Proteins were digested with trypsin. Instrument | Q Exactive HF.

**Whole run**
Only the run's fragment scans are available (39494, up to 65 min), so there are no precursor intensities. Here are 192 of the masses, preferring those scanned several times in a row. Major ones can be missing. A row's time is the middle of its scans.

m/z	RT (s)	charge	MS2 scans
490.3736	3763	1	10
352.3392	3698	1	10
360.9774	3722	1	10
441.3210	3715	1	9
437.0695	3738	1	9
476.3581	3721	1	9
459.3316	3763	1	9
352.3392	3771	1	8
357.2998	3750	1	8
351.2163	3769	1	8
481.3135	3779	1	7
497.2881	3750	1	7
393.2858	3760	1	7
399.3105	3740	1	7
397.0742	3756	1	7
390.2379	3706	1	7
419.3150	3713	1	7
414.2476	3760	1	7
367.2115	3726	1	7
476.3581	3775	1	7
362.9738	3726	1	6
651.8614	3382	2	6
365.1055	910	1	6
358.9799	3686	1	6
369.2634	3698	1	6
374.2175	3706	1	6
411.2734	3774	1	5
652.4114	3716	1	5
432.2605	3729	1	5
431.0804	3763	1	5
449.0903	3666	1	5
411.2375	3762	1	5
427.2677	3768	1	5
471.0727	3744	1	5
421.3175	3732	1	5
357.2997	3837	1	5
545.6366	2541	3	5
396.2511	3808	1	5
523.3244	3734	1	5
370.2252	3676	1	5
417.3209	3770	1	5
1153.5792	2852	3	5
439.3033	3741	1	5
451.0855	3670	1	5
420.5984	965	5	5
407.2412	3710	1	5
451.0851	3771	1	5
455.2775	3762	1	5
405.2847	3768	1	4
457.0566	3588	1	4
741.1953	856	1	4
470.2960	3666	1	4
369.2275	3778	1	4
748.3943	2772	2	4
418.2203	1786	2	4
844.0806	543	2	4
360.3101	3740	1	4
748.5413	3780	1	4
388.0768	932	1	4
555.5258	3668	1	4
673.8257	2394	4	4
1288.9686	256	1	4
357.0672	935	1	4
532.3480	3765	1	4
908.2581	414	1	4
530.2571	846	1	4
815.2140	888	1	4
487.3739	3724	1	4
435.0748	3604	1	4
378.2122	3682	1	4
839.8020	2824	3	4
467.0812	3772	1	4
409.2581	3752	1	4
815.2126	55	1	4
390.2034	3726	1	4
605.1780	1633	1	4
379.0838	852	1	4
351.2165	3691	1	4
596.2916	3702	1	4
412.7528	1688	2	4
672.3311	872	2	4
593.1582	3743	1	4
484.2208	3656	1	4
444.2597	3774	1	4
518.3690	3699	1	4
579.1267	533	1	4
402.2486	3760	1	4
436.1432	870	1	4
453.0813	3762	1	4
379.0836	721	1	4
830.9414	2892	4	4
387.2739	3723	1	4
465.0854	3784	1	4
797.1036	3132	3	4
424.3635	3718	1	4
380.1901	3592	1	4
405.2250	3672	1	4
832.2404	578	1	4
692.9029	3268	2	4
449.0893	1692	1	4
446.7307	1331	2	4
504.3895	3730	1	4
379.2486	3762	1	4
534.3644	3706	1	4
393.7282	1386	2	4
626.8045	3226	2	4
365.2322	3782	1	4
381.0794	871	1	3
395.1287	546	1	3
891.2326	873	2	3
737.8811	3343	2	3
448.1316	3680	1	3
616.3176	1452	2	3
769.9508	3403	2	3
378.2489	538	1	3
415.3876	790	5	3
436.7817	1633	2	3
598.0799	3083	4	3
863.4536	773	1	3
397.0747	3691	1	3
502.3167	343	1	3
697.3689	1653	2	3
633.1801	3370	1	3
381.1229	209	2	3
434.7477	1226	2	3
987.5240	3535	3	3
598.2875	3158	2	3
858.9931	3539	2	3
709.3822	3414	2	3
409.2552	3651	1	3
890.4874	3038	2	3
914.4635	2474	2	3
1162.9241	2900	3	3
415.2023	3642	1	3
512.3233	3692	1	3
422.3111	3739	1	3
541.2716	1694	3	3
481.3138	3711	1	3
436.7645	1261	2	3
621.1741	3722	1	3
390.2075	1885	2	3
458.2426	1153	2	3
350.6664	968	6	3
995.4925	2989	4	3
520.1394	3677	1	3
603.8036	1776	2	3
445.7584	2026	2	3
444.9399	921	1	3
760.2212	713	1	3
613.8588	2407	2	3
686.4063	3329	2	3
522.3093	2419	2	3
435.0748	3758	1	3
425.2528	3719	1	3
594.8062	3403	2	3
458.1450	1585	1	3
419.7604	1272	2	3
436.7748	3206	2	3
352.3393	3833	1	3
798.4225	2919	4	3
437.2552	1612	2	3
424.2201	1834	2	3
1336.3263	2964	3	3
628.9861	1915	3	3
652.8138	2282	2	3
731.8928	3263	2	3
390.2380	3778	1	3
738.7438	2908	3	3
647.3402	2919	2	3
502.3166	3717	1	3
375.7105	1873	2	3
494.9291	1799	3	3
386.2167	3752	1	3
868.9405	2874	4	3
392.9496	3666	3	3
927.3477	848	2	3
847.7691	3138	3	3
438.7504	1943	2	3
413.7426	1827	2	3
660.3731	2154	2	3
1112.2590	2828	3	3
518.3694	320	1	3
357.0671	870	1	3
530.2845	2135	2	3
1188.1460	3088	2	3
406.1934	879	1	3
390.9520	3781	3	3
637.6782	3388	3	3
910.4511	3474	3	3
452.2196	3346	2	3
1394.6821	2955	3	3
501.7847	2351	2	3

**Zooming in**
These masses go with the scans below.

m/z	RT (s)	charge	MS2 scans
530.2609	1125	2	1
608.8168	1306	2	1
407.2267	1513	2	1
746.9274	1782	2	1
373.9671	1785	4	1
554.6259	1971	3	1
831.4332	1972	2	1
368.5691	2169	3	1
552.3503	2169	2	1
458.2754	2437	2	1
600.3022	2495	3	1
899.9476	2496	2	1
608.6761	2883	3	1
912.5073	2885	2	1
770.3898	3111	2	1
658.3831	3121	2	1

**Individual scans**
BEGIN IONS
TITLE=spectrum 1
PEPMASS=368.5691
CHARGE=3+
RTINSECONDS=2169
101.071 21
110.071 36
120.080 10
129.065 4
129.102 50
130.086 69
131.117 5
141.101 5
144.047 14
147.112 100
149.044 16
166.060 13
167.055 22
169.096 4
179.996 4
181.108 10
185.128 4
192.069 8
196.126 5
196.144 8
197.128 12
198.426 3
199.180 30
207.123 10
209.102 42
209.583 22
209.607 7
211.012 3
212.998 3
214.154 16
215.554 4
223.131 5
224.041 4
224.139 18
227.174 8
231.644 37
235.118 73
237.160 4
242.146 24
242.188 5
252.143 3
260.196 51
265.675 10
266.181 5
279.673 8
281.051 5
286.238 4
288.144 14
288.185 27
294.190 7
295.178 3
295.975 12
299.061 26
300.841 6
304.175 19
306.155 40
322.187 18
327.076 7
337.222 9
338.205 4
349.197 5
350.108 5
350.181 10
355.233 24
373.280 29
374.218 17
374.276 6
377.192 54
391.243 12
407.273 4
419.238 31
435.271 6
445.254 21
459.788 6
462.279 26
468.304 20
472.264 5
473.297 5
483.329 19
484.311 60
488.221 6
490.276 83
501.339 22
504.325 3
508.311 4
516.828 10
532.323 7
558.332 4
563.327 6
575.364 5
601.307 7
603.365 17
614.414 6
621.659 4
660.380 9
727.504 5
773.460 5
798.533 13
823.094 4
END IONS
Top candidate: APHALIQLIK
Reliability: 99%
Fragment annotation:
147.112	y1
260.196	y2
373.280	y3
501.339	y4
614.414	y5
727.504	y6
798.533	y7
468.304	y8++
516.828	y9++
169.096	b2
306.155	b3
377.192	b4
490.276	b5
603.365	b6
129.102	y1-H2O
130.086	y1-NH3
483.329	y4-H2O
484.311	y4-NH3
459.788	y8-NH3++
508.311	y9-NH3++
288.144	b3-H2O
472.264	b5-H2O
141.101	a2
349.197	a4
462.279	a5
575.364	a6
181.108	internal HA-CO
185.128	internal AL
199.180	internal LI-CO
207.123	internal PH-CO
209.102	internal HA
227.174	internal LI
235.118	internal PH
322.187	internal HAL
355.233	internal LIQ
419.238	internal PHAL
435.271	internal HALI
532.323	internal PHALI
660.380	internal PHALIQ
101.071	Imm-Q
110.071	Imm-H

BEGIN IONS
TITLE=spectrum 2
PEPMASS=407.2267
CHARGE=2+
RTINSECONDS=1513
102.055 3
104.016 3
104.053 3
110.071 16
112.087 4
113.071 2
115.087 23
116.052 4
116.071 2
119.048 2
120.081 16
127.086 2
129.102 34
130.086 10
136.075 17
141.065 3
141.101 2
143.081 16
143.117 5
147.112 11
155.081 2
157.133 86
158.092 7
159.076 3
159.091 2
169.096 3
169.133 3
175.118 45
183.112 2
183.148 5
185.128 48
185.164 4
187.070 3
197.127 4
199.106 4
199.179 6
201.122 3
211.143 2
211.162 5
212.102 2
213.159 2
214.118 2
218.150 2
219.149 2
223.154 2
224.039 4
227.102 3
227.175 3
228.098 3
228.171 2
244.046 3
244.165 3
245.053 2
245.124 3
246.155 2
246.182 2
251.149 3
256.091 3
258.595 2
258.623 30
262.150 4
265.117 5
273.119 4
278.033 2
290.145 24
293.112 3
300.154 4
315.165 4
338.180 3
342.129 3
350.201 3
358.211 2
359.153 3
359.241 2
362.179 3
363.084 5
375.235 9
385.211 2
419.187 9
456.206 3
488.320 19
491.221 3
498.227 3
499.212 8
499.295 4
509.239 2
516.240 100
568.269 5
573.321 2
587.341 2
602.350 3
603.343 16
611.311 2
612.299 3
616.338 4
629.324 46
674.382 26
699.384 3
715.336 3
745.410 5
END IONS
Top candidate: AILPEDR
Reliability: 98%
Fragment annotation:
175.118	y1
290.145	y2
419.187	y3
516.240	y4
258.623	y4++
629.324	y5
315.165	y5++
185.128	b2
158.092	y1-NH3
273.119	y2-NH3
498.227	y4-H2O
499.212	y4-NH3
611.311	y5-H2O
612.299	y5-NH3
157.133	a2
183.148	internal LP-CO
199.106	internal PE-CO
199.179	internal IL-CO
211.143	internal LP
227.102	internal PE
227.175	internal IL
342.129	internal PED
102.055	Imm-E
112.087	Imm-R-NH3

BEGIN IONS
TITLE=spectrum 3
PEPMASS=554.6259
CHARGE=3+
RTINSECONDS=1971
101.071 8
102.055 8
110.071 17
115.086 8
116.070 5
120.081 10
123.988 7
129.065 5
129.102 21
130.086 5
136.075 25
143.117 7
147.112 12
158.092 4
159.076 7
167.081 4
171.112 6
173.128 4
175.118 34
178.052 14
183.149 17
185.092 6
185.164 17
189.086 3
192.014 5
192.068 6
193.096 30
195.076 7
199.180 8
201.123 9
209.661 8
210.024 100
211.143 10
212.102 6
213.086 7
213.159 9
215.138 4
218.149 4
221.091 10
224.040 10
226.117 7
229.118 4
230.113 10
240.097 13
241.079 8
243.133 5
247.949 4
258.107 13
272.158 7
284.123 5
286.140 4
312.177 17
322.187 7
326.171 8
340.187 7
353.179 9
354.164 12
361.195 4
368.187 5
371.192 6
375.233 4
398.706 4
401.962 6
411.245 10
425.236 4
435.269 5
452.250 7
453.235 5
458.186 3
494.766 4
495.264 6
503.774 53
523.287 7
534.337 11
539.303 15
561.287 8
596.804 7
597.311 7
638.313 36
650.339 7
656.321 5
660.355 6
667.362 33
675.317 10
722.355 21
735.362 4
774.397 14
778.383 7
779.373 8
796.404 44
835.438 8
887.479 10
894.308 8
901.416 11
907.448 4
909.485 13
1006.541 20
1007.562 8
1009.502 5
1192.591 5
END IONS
Top candidate: QEIVADPLEQQVHR
Reliability: 99%
Fragment annotation:
175.118	y1
312.177	y2
411.245	y3
539.303	y4
667.362	y5
796.404	y6
398.706	y6++
909.485	y7
1006.541	y8
503.774	y8++
561.287	y9++
596.804	y10++
258.107	b2
371.192	b3
656.321	b6
158.092	y1-NH3
650.339	y5-NH3
779.373	y6-NH3
494.766	y8-H2O++
495.264	y8-NH3++
240.097	b2-H2O
241.079	b2-NH3
353.179	b3-H2O
354.164	b3-NH3
452.250	b4-H2O
453.235	b4-NH3
523.287	b5-H2O
638.313	b6-H2O
735.362	b7-H2O
101.071	a1
230.113	a2
143.117	internal VA-CO
171.112	internal VA
183.149	internal PL-CO
185.092	internal DP-CO
185.164	internal IV-CO
211.143	internal PL
213.086	internal DP
213.159	internal IV
215.138	internal EI-CO
243.133	internal EI
284.123	internal ADP
286.140	internal VAD
326.171	internal DPL
340.187	internal PLE
102.055	Imm-E
110.071	Imm-H
597.311	y10++ M+1

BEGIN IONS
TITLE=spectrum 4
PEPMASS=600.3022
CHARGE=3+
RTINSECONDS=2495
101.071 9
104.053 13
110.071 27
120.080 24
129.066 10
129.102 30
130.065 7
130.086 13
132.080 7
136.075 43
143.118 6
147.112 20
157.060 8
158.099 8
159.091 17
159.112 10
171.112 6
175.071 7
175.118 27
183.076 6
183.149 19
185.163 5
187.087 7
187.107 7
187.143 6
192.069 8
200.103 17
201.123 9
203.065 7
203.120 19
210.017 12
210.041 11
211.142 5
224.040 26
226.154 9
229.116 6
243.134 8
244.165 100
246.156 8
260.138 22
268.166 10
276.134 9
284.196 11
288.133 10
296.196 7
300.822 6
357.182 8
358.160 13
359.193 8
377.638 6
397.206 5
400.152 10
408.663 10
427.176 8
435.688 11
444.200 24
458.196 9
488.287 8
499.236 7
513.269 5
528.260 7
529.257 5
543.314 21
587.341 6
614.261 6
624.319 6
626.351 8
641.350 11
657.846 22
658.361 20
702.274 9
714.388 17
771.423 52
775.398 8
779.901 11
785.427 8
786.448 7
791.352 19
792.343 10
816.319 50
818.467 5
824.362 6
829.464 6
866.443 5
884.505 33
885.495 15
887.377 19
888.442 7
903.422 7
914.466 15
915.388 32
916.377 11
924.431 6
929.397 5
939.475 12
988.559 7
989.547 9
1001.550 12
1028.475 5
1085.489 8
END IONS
Top candidate: SDDNRNNVIGLLEDPK
Reliability: 99%
Fragment annotation:
147.112	y1
244.165	y2
359.193	y3
771.423	y7
884.505	y8
203.065	b2
702.274	b6
816.319	b7
408.663	b7++
915.388	b8
458.196	b8++
1028.475	b9
1085.489	b10
129.102	y1-H2O
130.086	y1-NH3
226.154	y2-H2O
400.152	b7-NH3++
175.071	a2
284.196	internal IGL
358.160	internal LED
499.236	internal NRNN

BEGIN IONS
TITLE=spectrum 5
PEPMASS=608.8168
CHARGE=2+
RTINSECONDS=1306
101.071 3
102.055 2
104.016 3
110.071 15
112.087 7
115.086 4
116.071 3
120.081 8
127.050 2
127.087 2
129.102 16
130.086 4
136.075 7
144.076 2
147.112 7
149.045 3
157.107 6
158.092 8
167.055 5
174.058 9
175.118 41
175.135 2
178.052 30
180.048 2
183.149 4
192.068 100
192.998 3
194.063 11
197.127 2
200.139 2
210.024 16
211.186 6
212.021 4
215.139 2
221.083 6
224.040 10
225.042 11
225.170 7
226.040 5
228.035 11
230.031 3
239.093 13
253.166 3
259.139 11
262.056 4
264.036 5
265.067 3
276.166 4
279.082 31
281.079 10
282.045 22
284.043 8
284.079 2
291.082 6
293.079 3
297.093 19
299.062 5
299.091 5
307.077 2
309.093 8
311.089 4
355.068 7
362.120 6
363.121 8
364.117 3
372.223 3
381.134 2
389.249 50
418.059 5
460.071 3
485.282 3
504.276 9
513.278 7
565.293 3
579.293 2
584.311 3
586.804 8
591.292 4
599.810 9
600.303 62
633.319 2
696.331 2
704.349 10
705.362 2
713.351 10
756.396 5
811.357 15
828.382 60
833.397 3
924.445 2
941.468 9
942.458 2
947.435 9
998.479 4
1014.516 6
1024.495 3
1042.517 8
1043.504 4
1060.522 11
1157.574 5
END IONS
Top candidate: RLNEAEDLTR
Reliability: 99%
Fragment annotation:
175.118	y1
276.166	y2
389.249	y3
504.276	y4
633.319	y5
704.349	y6
833.397	y7
947.435	y8
1060.522	y9
513.278	b4
584.311	b5
713.351	b6
828.382	b7
941.468	b8
1042.517	b9
157.107	y1-H2O
158.092	y1-NH3
259.139	y2-NH3
372.223	y3-NH3
1043.504	y9-NH3
253.166	b2-NH3
696.331	b6-NH3
811.357	b7-NH3
924.445	b8-NH3
1024.495	b9-H2O
485.282	a4
1014.516	a9
599.810	parent-H2O++
600.303	parent-NH3++
102.055	Imm-E
112.087	Imm-R-NH3

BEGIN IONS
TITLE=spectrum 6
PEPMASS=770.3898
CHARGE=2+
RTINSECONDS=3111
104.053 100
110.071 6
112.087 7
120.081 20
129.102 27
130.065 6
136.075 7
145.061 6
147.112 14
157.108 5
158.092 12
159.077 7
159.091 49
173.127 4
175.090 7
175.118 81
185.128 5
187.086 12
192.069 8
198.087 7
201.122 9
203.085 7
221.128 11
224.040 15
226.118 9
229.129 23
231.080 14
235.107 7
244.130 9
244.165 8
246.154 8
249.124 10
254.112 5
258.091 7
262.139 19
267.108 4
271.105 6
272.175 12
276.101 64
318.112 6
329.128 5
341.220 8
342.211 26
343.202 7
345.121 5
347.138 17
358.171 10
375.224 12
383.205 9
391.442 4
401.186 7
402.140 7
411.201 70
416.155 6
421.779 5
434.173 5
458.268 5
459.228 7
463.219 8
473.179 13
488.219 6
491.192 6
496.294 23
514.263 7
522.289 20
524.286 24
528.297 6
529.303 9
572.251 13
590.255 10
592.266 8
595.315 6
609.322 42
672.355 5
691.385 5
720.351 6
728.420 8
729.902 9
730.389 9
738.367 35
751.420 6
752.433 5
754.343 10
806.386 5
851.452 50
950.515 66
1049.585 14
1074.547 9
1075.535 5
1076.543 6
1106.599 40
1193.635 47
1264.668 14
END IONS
Top candidate: SGMASGVVIESFLDK
Reliability: 99%
Fragment annotation:
147.112	y1
262.139	y2
375.224	y3
522.289	y4
609.322	y5
738.367	y6
851.452	y7
950.515	y8
1049.585	y9
1106.599	y10
1193.635	y11
1264.668	y12
145.061	b2
276.101	b3
347.138	b4
434.173	b5
491.192	b6
590.255	b7
129.102	y1-H2O
244.130	y2-H2O
720.351	y6-H2O
258.091	b3-H2O
329.128	b4-H2O
416.155	b5-H2O
473.179	b6-H2O
572.251	b7-H2O
159.077	internal AS
175.090	internal MA-CO
203.085	internal MA
235.107	internal SF
463.219	internal SFLD
104.053	Imm-M
120.081	Imm-F

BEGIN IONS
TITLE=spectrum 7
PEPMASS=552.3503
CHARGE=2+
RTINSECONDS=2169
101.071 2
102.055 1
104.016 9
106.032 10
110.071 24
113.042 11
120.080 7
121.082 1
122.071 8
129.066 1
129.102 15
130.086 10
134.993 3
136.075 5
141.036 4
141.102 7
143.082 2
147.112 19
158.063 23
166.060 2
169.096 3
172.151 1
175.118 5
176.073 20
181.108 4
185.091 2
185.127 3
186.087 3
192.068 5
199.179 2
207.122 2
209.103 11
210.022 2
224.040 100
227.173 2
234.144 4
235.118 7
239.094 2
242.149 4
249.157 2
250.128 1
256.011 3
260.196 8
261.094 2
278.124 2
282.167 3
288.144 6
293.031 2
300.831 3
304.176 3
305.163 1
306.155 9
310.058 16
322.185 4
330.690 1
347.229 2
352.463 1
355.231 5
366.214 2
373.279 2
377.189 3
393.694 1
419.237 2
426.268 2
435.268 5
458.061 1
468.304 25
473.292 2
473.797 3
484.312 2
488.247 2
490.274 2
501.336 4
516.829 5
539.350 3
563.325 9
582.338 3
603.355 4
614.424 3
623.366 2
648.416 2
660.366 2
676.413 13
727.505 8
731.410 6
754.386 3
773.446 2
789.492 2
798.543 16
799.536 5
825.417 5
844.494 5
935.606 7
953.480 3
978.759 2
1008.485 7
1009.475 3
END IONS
The same neutral mass as scan 1, at another charge and at about the same time. The peaks in common include scan 1's y2, y3, y4, y5, y6, y7, y8++ and y9++.
Top candidate: APHALIQLIK
Reliability: 99%
Fragment annotation:
147.112	y1
260.196	y2
373.279	y3
501.336	y4
614.424	y5
727.505	y6
798.543	y7
935.606	y8
468.304	y8++
516.829	y9++
169.096	b2
306.155	b3
377.189	b4
490.274	b5
603.355	b6
731.410	b7
366.214	b7++
844.494	b8
129.102	y1-H2O
130.086	y1-NH3
484.312	y4-NH3
288.144	b3-H2O
141.102	a2
322.185	internal HAL
355.231	internal LIQ
419.237	internal PHAL
426.268	internal ALIQ
435.268	internal HALI
101.071	Imm-Q
110.071	Imm-H

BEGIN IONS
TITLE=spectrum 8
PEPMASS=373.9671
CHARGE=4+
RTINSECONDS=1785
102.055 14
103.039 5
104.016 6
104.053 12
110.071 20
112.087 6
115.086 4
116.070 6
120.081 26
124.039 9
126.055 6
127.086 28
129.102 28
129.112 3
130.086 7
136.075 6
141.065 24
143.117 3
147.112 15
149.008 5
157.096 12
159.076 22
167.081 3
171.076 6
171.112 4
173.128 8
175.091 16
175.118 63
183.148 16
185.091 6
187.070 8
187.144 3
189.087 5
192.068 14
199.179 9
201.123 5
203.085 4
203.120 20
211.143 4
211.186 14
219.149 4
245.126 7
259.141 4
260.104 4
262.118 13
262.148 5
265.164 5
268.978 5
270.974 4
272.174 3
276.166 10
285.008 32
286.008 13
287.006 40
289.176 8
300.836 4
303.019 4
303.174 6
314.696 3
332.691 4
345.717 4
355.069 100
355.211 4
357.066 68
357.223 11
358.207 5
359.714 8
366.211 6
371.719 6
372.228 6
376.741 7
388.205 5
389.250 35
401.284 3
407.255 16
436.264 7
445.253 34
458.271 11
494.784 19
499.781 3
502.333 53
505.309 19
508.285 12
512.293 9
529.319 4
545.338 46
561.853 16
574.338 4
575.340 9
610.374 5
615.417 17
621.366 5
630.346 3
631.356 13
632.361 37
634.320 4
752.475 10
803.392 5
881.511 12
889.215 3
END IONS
Top candidate: GESPIKEHLLLTR
Reliability: 99%
Fragment annotation:
175.118	y1
276.166	y2
389.250	y3
502.333	y4
615.417	y5
752.475	y6
376.741	y6++
881.511	y7
505.309	y8++
561.853	y9++
610.374	y10++
407.255	y10+++
436.264	y11+++
187.070	b2
259.141	y2-NH3
159.076	a2
508.285	internal IKEH
102.055	Imm-E
110.071	Imm-H
112.087	Imm-R-NH3
129.112	Imm-R

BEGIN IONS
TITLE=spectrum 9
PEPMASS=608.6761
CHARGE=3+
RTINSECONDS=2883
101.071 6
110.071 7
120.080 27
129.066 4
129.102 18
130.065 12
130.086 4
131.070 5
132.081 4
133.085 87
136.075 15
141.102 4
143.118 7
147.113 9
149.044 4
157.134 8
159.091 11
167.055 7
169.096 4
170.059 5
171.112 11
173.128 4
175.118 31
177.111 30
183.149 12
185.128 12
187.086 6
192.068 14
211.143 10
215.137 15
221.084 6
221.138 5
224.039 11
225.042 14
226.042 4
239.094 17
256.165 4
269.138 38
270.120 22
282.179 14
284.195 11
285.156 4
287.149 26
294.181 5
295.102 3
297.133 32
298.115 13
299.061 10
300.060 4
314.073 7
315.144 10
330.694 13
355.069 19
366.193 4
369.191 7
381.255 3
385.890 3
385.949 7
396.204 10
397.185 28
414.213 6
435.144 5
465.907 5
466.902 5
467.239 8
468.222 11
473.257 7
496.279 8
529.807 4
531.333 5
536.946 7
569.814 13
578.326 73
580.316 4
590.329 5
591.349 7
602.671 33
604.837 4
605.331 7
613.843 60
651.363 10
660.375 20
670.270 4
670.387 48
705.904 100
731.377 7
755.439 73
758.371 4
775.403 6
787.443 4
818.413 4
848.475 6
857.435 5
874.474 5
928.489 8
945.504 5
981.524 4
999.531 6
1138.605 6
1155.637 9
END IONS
Top candidate: QWVALAPLAVDESLRR
Reliability: 99%
Fragment annotation:
175.118	y1
531.333	y4
660.375	y5
330.694	y5++
775.403	y6
874.474	y7
945.504	y8
473.257	y8++
1155.637	y10
578.326	y10++
613.843	y11++
670.387	y12++
705.904	y13++
755.439	y14++
848.475	y15++
315.144	b2
414.213	b3
758.371	y6-NH3
857.435	y7-NH3
928.489	y8-NH3
1138.605	y10-NH3
569.814	y10-NH3++
604.837	y11-H2O++
605.331	y11-NH3++
297.133	b2-H2O
298.115	b2-NH3
396.204	b3-H2O
397.185	b3-NH3
467.239	b4-H2O
468.222	b4-NH3
580.316	b5-H2O
651.363	b6-H2O
101.071	a1
287.149	a2
602.671	parent-H2O+++
141.102	internal AP-CO
143.118	internal VA-CO
157.134	internal AL-CO
169.096	internal AP
171.112	internal VA
183.149	internal PL-CO
185.128	internal AL
211.143	internal PL
256.165	internal ALA
282.179	internal LAP
284.195	internal VAL
159.091	Imm-W

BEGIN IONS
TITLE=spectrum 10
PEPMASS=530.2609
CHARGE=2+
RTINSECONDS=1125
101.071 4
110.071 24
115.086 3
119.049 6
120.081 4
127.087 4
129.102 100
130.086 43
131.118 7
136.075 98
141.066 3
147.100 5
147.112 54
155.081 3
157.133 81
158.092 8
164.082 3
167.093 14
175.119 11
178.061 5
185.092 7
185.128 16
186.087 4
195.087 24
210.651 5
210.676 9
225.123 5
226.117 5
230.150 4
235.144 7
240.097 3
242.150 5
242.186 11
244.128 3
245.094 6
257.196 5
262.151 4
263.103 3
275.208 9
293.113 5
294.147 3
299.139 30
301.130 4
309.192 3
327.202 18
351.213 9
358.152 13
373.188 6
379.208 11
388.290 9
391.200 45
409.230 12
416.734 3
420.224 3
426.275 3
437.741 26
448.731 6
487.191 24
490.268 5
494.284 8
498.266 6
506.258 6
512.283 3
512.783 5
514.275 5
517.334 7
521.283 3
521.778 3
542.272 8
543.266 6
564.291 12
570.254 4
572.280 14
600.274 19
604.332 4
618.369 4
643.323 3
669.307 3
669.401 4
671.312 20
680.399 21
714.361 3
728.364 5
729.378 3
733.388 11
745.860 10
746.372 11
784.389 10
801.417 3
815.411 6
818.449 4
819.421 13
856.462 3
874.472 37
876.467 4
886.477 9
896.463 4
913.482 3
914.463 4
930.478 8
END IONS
Top candidate: YYDKVPM[Oxidation]K
Reliability: 99%
Fragment annotation:
147.112	y1
294.147	y2
391.200	y3
490.268	y4
618.369	y5
733.388	y6
448.731	y7++
570.254	b4
129.102	y1-H2O
130.086	y1-NH3
230.150	y2-CH4SO
327.202	y3-CH4SO
373.188	y3-H2O
299.139	a2
498.266	parent-CH4SO++
506.258	internal YDKV
136.075	Imm-Y
Further peaks fit a co-eluting peptide: AIGHYELKK (2+), giving b2 185.128, b3 242.150, y2 275.208, b4 379.208, y3 388.290, y4 517.334, b5 542.272, b6 671.312, y5 680.399, y7 874.472

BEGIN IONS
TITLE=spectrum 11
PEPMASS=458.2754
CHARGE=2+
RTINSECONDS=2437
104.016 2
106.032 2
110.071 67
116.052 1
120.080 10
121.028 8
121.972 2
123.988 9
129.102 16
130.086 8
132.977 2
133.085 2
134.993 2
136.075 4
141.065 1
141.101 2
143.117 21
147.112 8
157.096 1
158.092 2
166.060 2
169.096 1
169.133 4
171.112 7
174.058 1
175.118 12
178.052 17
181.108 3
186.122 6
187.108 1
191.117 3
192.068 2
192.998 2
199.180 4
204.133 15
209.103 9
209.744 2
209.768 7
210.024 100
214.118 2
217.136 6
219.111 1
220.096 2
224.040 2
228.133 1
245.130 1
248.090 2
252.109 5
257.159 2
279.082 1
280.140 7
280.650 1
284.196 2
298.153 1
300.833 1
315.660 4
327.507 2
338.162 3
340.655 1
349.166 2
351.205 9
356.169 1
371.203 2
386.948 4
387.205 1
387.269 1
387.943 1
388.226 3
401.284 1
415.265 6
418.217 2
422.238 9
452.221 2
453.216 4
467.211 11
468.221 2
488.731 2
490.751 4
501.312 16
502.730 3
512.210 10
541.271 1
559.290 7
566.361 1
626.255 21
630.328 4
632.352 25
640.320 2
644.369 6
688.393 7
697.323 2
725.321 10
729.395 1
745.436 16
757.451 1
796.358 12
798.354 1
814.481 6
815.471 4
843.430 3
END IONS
Top candidate: GIIMLNVR
Reliability: 95%
Fragment annotation:
175.118	y1
388.226	y3
501.312	y4
632.352	y5
745.436	y6
171.112	b2
284.196	b3
158.092	y1-NH3
257.159	y2-NH3
371.203	y3-NH3
143.117	a2

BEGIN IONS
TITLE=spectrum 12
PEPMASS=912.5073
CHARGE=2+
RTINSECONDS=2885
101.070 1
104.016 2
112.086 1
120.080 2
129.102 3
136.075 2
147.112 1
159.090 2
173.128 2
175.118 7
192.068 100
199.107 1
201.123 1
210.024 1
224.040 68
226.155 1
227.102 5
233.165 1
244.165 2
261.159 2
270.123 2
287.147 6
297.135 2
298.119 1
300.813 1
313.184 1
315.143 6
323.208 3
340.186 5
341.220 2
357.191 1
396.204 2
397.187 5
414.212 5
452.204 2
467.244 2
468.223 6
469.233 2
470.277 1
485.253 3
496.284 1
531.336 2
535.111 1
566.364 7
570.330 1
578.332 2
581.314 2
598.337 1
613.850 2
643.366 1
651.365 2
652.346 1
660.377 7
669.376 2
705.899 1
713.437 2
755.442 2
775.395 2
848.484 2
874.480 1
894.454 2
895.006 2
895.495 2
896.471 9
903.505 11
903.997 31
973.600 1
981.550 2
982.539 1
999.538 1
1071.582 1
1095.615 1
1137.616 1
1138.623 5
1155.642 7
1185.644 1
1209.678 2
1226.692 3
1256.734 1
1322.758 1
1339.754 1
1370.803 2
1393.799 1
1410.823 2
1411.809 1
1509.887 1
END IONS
The same neutral mass as scan 9, at another charge and at about the same time. Recurring here: scan 9's y6, y7, y10, y10++, y11++, y13++, y14++ and y15++.
Top candidate: QWVALAPLAVDESLRR
Reliability: 99%
Fragment annotation:
175.118	y1
531.336	y4
660.377	y5
775.395	y6
874.480	y7
1155.642	y10
578.332	y10++
1226.692	y11
613.850	y11++
1339.754	y12
1410.823	y13
705.899	y13++
1509.887	y14
755.442	y14++
848.484	y15++
315.143	b2
414.212	b3
485.253	b4
598.337	b5
669.376	b6
1137.616	y10-H2O
1138.623	y10-NH3
1209.678	y11-NH3
1322.758	y12-NH3
1393.799	y13-NH3
297.135	b2-H2O
298.119	b2-NH3
396.204	b3-H2O
397.187	b3-NH3
467.244	b4-H2O
468.223	b4-NH3
581.314	b5-NH3
651.365	b6-H2O
652.346	b6-NH3
101.070	a1
287.147	a2
903.505	parent-H2O++
903.997	parent-NH3++
357.191	internal WVA
470.277	internal WVAL
112.086	Imm-R-NH3
159.090	Imm-W

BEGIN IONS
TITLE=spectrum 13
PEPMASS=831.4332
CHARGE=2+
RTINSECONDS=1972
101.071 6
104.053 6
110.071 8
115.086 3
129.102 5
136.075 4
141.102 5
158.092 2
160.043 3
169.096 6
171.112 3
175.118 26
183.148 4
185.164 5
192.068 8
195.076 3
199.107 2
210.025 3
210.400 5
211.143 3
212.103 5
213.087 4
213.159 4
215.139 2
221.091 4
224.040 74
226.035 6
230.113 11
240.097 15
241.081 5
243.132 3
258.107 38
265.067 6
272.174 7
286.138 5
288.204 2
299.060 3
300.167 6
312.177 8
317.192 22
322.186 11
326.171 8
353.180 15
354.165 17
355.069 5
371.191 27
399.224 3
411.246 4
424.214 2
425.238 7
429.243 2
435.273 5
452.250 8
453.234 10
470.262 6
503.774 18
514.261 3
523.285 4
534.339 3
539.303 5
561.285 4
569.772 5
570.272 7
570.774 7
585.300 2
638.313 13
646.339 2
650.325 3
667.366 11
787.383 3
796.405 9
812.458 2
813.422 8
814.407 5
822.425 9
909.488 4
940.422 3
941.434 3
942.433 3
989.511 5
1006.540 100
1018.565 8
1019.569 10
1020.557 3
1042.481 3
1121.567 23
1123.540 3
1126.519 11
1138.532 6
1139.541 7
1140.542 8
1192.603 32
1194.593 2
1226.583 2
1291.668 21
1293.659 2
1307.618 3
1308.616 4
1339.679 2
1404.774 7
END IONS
The same neutral mass as scan 3, at another charge and at about the same time. Recurring here: that scan's y3, y4, y5, y6, y7, y8, y8++ and y9++.
Top candidate: QEIVADPLEQQVHR
Reliability: 99%
Fragment annotation:
175.118	y1
312.177	y2
411.246	y3
539.303	y4
667.366	y5
796.405	y6
909.488	y7
1006.540	y8
503.774	y8++
1121.567	y9
561.285	y9++
1192.603	y10
1291.668	y11
646.339	y11++
258.107	b2
371.191	b3
470.262	b4
158.092	y1-NH3
989.511	y8-NH3
240.097	b2-H2O
241.081	b2-NH3
353.180	b3-H2O
354.165	b3-NH3
452.250	b4-H2O
453.234	b4-NH3
523.285	b5-H2O
638.313	b6-H2O
101.071	a1
230.113	a2
822.425	parent-H2O++
171.112	internal VA
183.148	internal PL-CO
185.164	internal IV-CO
211.143	internal PL
213.087	internal DP
213.159	internal IV
215.139	internal EI-CO
243.132	internal EI
286.138	internal VAD
326.171	internal DPL
399.224	internal IVAD
110.071	Imm-H

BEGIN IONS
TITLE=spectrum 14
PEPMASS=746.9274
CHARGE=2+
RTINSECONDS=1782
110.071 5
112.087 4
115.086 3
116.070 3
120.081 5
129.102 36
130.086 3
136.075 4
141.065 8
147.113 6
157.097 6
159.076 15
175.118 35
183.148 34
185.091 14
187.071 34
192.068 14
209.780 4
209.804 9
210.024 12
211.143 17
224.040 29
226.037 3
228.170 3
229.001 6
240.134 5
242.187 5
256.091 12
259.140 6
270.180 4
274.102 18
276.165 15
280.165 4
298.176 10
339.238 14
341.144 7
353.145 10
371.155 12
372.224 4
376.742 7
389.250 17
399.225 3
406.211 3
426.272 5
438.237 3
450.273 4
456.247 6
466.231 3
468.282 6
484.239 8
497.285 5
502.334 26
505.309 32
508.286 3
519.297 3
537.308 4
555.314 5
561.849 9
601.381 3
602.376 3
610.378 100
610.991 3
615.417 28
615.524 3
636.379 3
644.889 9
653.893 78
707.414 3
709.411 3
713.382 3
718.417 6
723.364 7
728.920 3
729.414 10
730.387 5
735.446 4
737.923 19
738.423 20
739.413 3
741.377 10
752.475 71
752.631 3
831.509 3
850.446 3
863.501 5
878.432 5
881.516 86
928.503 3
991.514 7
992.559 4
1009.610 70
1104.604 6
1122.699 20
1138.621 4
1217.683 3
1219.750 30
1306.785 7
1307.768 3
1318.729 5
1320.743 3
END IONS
Same neutral mass as scan 8, in a different charge state and at about the same time. Recurring here: that scan's y4, y5, y6, y6++, y7, y8++, y9++ and y10++.
Top candidate: GESPIKEHLLLTR
Reliability: 99%
Fragment annotation:
175.118	y1
276.165	y2
389.250	y3
502.334	y4
615.417	y5
752.475	y6
376.742	y6++
881.516	y7
1009.610	y8
505.309	y8++
1122.699	y9
561.849	y9++
1219.750	y10
610.378	y10++
1306.785	y11
653.893	y11++
718.417	y12++
187.071	b2
274.102	b3
371.155	b4
484.239	b5
741.377	b7
878.432	b8
991.514	b9
1104.604	b10
1217.683	b11
1318.729	b12
259.140	y2-NH3
372.224	y3-NH3
735.446	y6-NH3
863.501	y7-H2O
644.889	y11-H2O++
709.411	y12-H2O++
256.091	b3-H2O
353.145	b4-H2O
466.231	b5-H2O
723.364	b7-H2O
159.076	a2
456.247	a5
713.382	a7
737.923	parent-H2O++
157.097	internal SP-CO
183.148	internal PI-CO
185.091	internal SP
211.143	internal PI
242.187	internal IK
280.165	internal SPI-H2O
298.176	internal SPI
339.238	internal PIK
426.272	internal SPIK
468.282	internal PIKE
508.286	internal IKEH
110.071	Imm-H
112.087	Imm-R-NH3
738.423	parent-H2O++ M+1

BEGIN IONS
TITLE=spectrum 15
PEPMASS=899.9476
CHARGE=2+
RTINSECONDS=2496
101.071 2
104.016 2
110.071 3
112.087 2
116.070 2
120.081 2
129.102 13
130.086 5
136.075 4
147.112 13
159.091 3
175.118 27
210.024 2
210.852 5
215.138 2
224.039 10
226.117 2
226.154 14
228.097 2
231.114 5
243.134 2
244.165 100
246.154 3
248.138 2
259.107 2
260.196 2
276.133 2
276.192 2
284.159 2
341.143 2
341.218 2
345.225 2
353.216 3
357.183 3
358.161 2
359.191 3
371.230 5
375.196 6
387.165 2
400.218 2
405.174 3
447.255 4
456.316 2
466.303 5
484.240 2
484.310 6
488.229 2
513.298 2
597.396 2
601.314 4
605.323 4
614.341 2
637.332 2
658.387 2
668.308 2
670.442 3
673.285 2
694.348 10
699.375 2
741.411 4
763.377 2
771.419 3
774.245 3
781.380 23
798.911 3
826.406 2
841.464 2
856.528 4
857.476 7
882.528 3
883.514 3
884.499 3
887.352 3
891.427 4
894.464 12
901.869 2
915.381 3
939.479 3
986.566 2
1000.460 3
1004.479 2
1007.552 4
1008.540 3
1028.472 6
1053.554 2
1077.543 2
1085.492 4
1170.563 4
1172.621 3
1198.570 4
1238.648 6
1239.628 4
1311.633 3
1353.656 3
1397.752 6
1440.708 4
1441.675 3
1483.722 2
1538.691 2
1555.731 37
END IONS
Same neutral mass as scan 4, at another charge and at about the same time. The peaks in common include scan 4's b8, b9, b10, y1, y2, y3, y7 and y8.
Top candidate: SDDNRNNVIGLLEDPK
Reliability: 99%
Fragment annotation:
147.112	y1
244.165	y2
359.191	y3
488.229	y4
601.314	y5
771.419	y7
884.499	y8
741.411	y13++
798.911	y14++
915.381	b8
1028.472	b9
1085.492	b10
1198.570	b11
1440.708	b13
1555.731	b14
129.102	y1-H2O
130.086	y1-NH3
226.154	y2-H2O
1538.691	b14-NH3
891.427	parent-NH3++
358.161	internal LED
112.087	Imm-R-NH3

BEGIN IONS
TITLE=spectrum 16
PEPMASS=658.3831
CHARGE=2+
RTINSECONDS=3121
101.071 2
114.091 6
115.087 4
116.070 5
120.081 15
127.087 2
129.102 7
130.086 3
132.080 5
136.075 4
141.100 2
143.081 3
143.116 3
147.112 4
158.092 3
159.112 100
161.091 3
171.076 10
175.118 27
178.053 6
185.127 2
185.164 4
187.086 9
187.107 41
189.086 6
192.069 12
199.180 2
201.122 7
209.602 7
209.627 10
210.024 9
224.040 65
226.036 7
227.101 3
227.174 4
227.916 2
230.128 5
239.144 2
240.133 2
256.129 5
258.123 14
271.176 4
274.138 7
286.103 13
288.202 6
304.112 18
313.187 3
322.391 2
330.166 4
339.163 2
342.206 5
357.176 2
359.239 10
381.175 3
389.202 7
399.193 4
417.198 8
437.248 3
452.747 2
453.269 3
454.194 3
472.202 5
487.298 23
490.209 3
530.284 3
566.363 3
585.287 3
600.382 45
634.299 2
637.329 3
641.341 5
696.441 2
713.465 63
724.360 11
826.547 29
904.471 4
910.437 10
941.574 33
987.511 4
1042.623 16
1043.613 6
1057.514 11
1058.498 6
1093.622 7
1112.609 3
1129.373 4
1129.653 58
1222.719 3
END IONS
Top candidate: SVSTDIILQALR
Reliability: 99%
Fragment annotation:
175.118	y1
288.202	y2
359.239	y3
487.298	y4
600.382	y5
713.465	y6
826.547	y7
941.574	y8
1042.623	y9
1129.653	y10
187.107	b2
274.138	b3
490.209	b5
158.092	y1-NH3
271.176	y2-NH3
696.441	y6-NH3
256.129	b3-H2O
357.176	b4-H2O
472.202	b5-H2O
585.287	b6-H2O
159.112	a2
161.091	internal ST-CO
171.076	internal ST-H2O
185.127	internal AL
189.086	internal ST
199.180	internal II-CO
227.174	internal II
286.103	internal STD-H2O
304.112	internal STD
313.187	internal LQA
330.166	internal TDI
417.198	internal STDI
101.071	Imm-Q

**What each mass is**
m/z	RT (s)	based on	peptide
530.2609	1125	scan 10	YYDKVPM[Oxidation]K
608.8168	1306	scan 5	RLNEAEDLTR
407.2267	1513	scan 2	AILPEDR
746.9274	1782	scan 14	GESPIKEHLLLTR
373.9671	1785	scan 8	GESPIKEHLLLTR
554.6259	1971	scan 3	QEIVADPLEQQVHR
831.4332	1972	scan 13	QEIVADPLEQQVHR
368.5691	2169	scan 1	APHALIQLIK
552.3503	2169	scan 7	APHALIQLIK
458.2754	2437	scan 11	GIIMLNVR
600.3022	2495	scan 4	SDDNRNNVIGLLEDPK
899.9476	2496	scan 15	SDDNRNNVIGLLEDPK
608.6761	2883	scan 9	QWVALAPLAVDESLRR
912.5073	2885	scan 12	QWVALAPLAVDESLRR
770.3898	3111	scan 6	SGMASGVVIESFLDK
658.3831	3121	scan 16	SVSTDIILQALR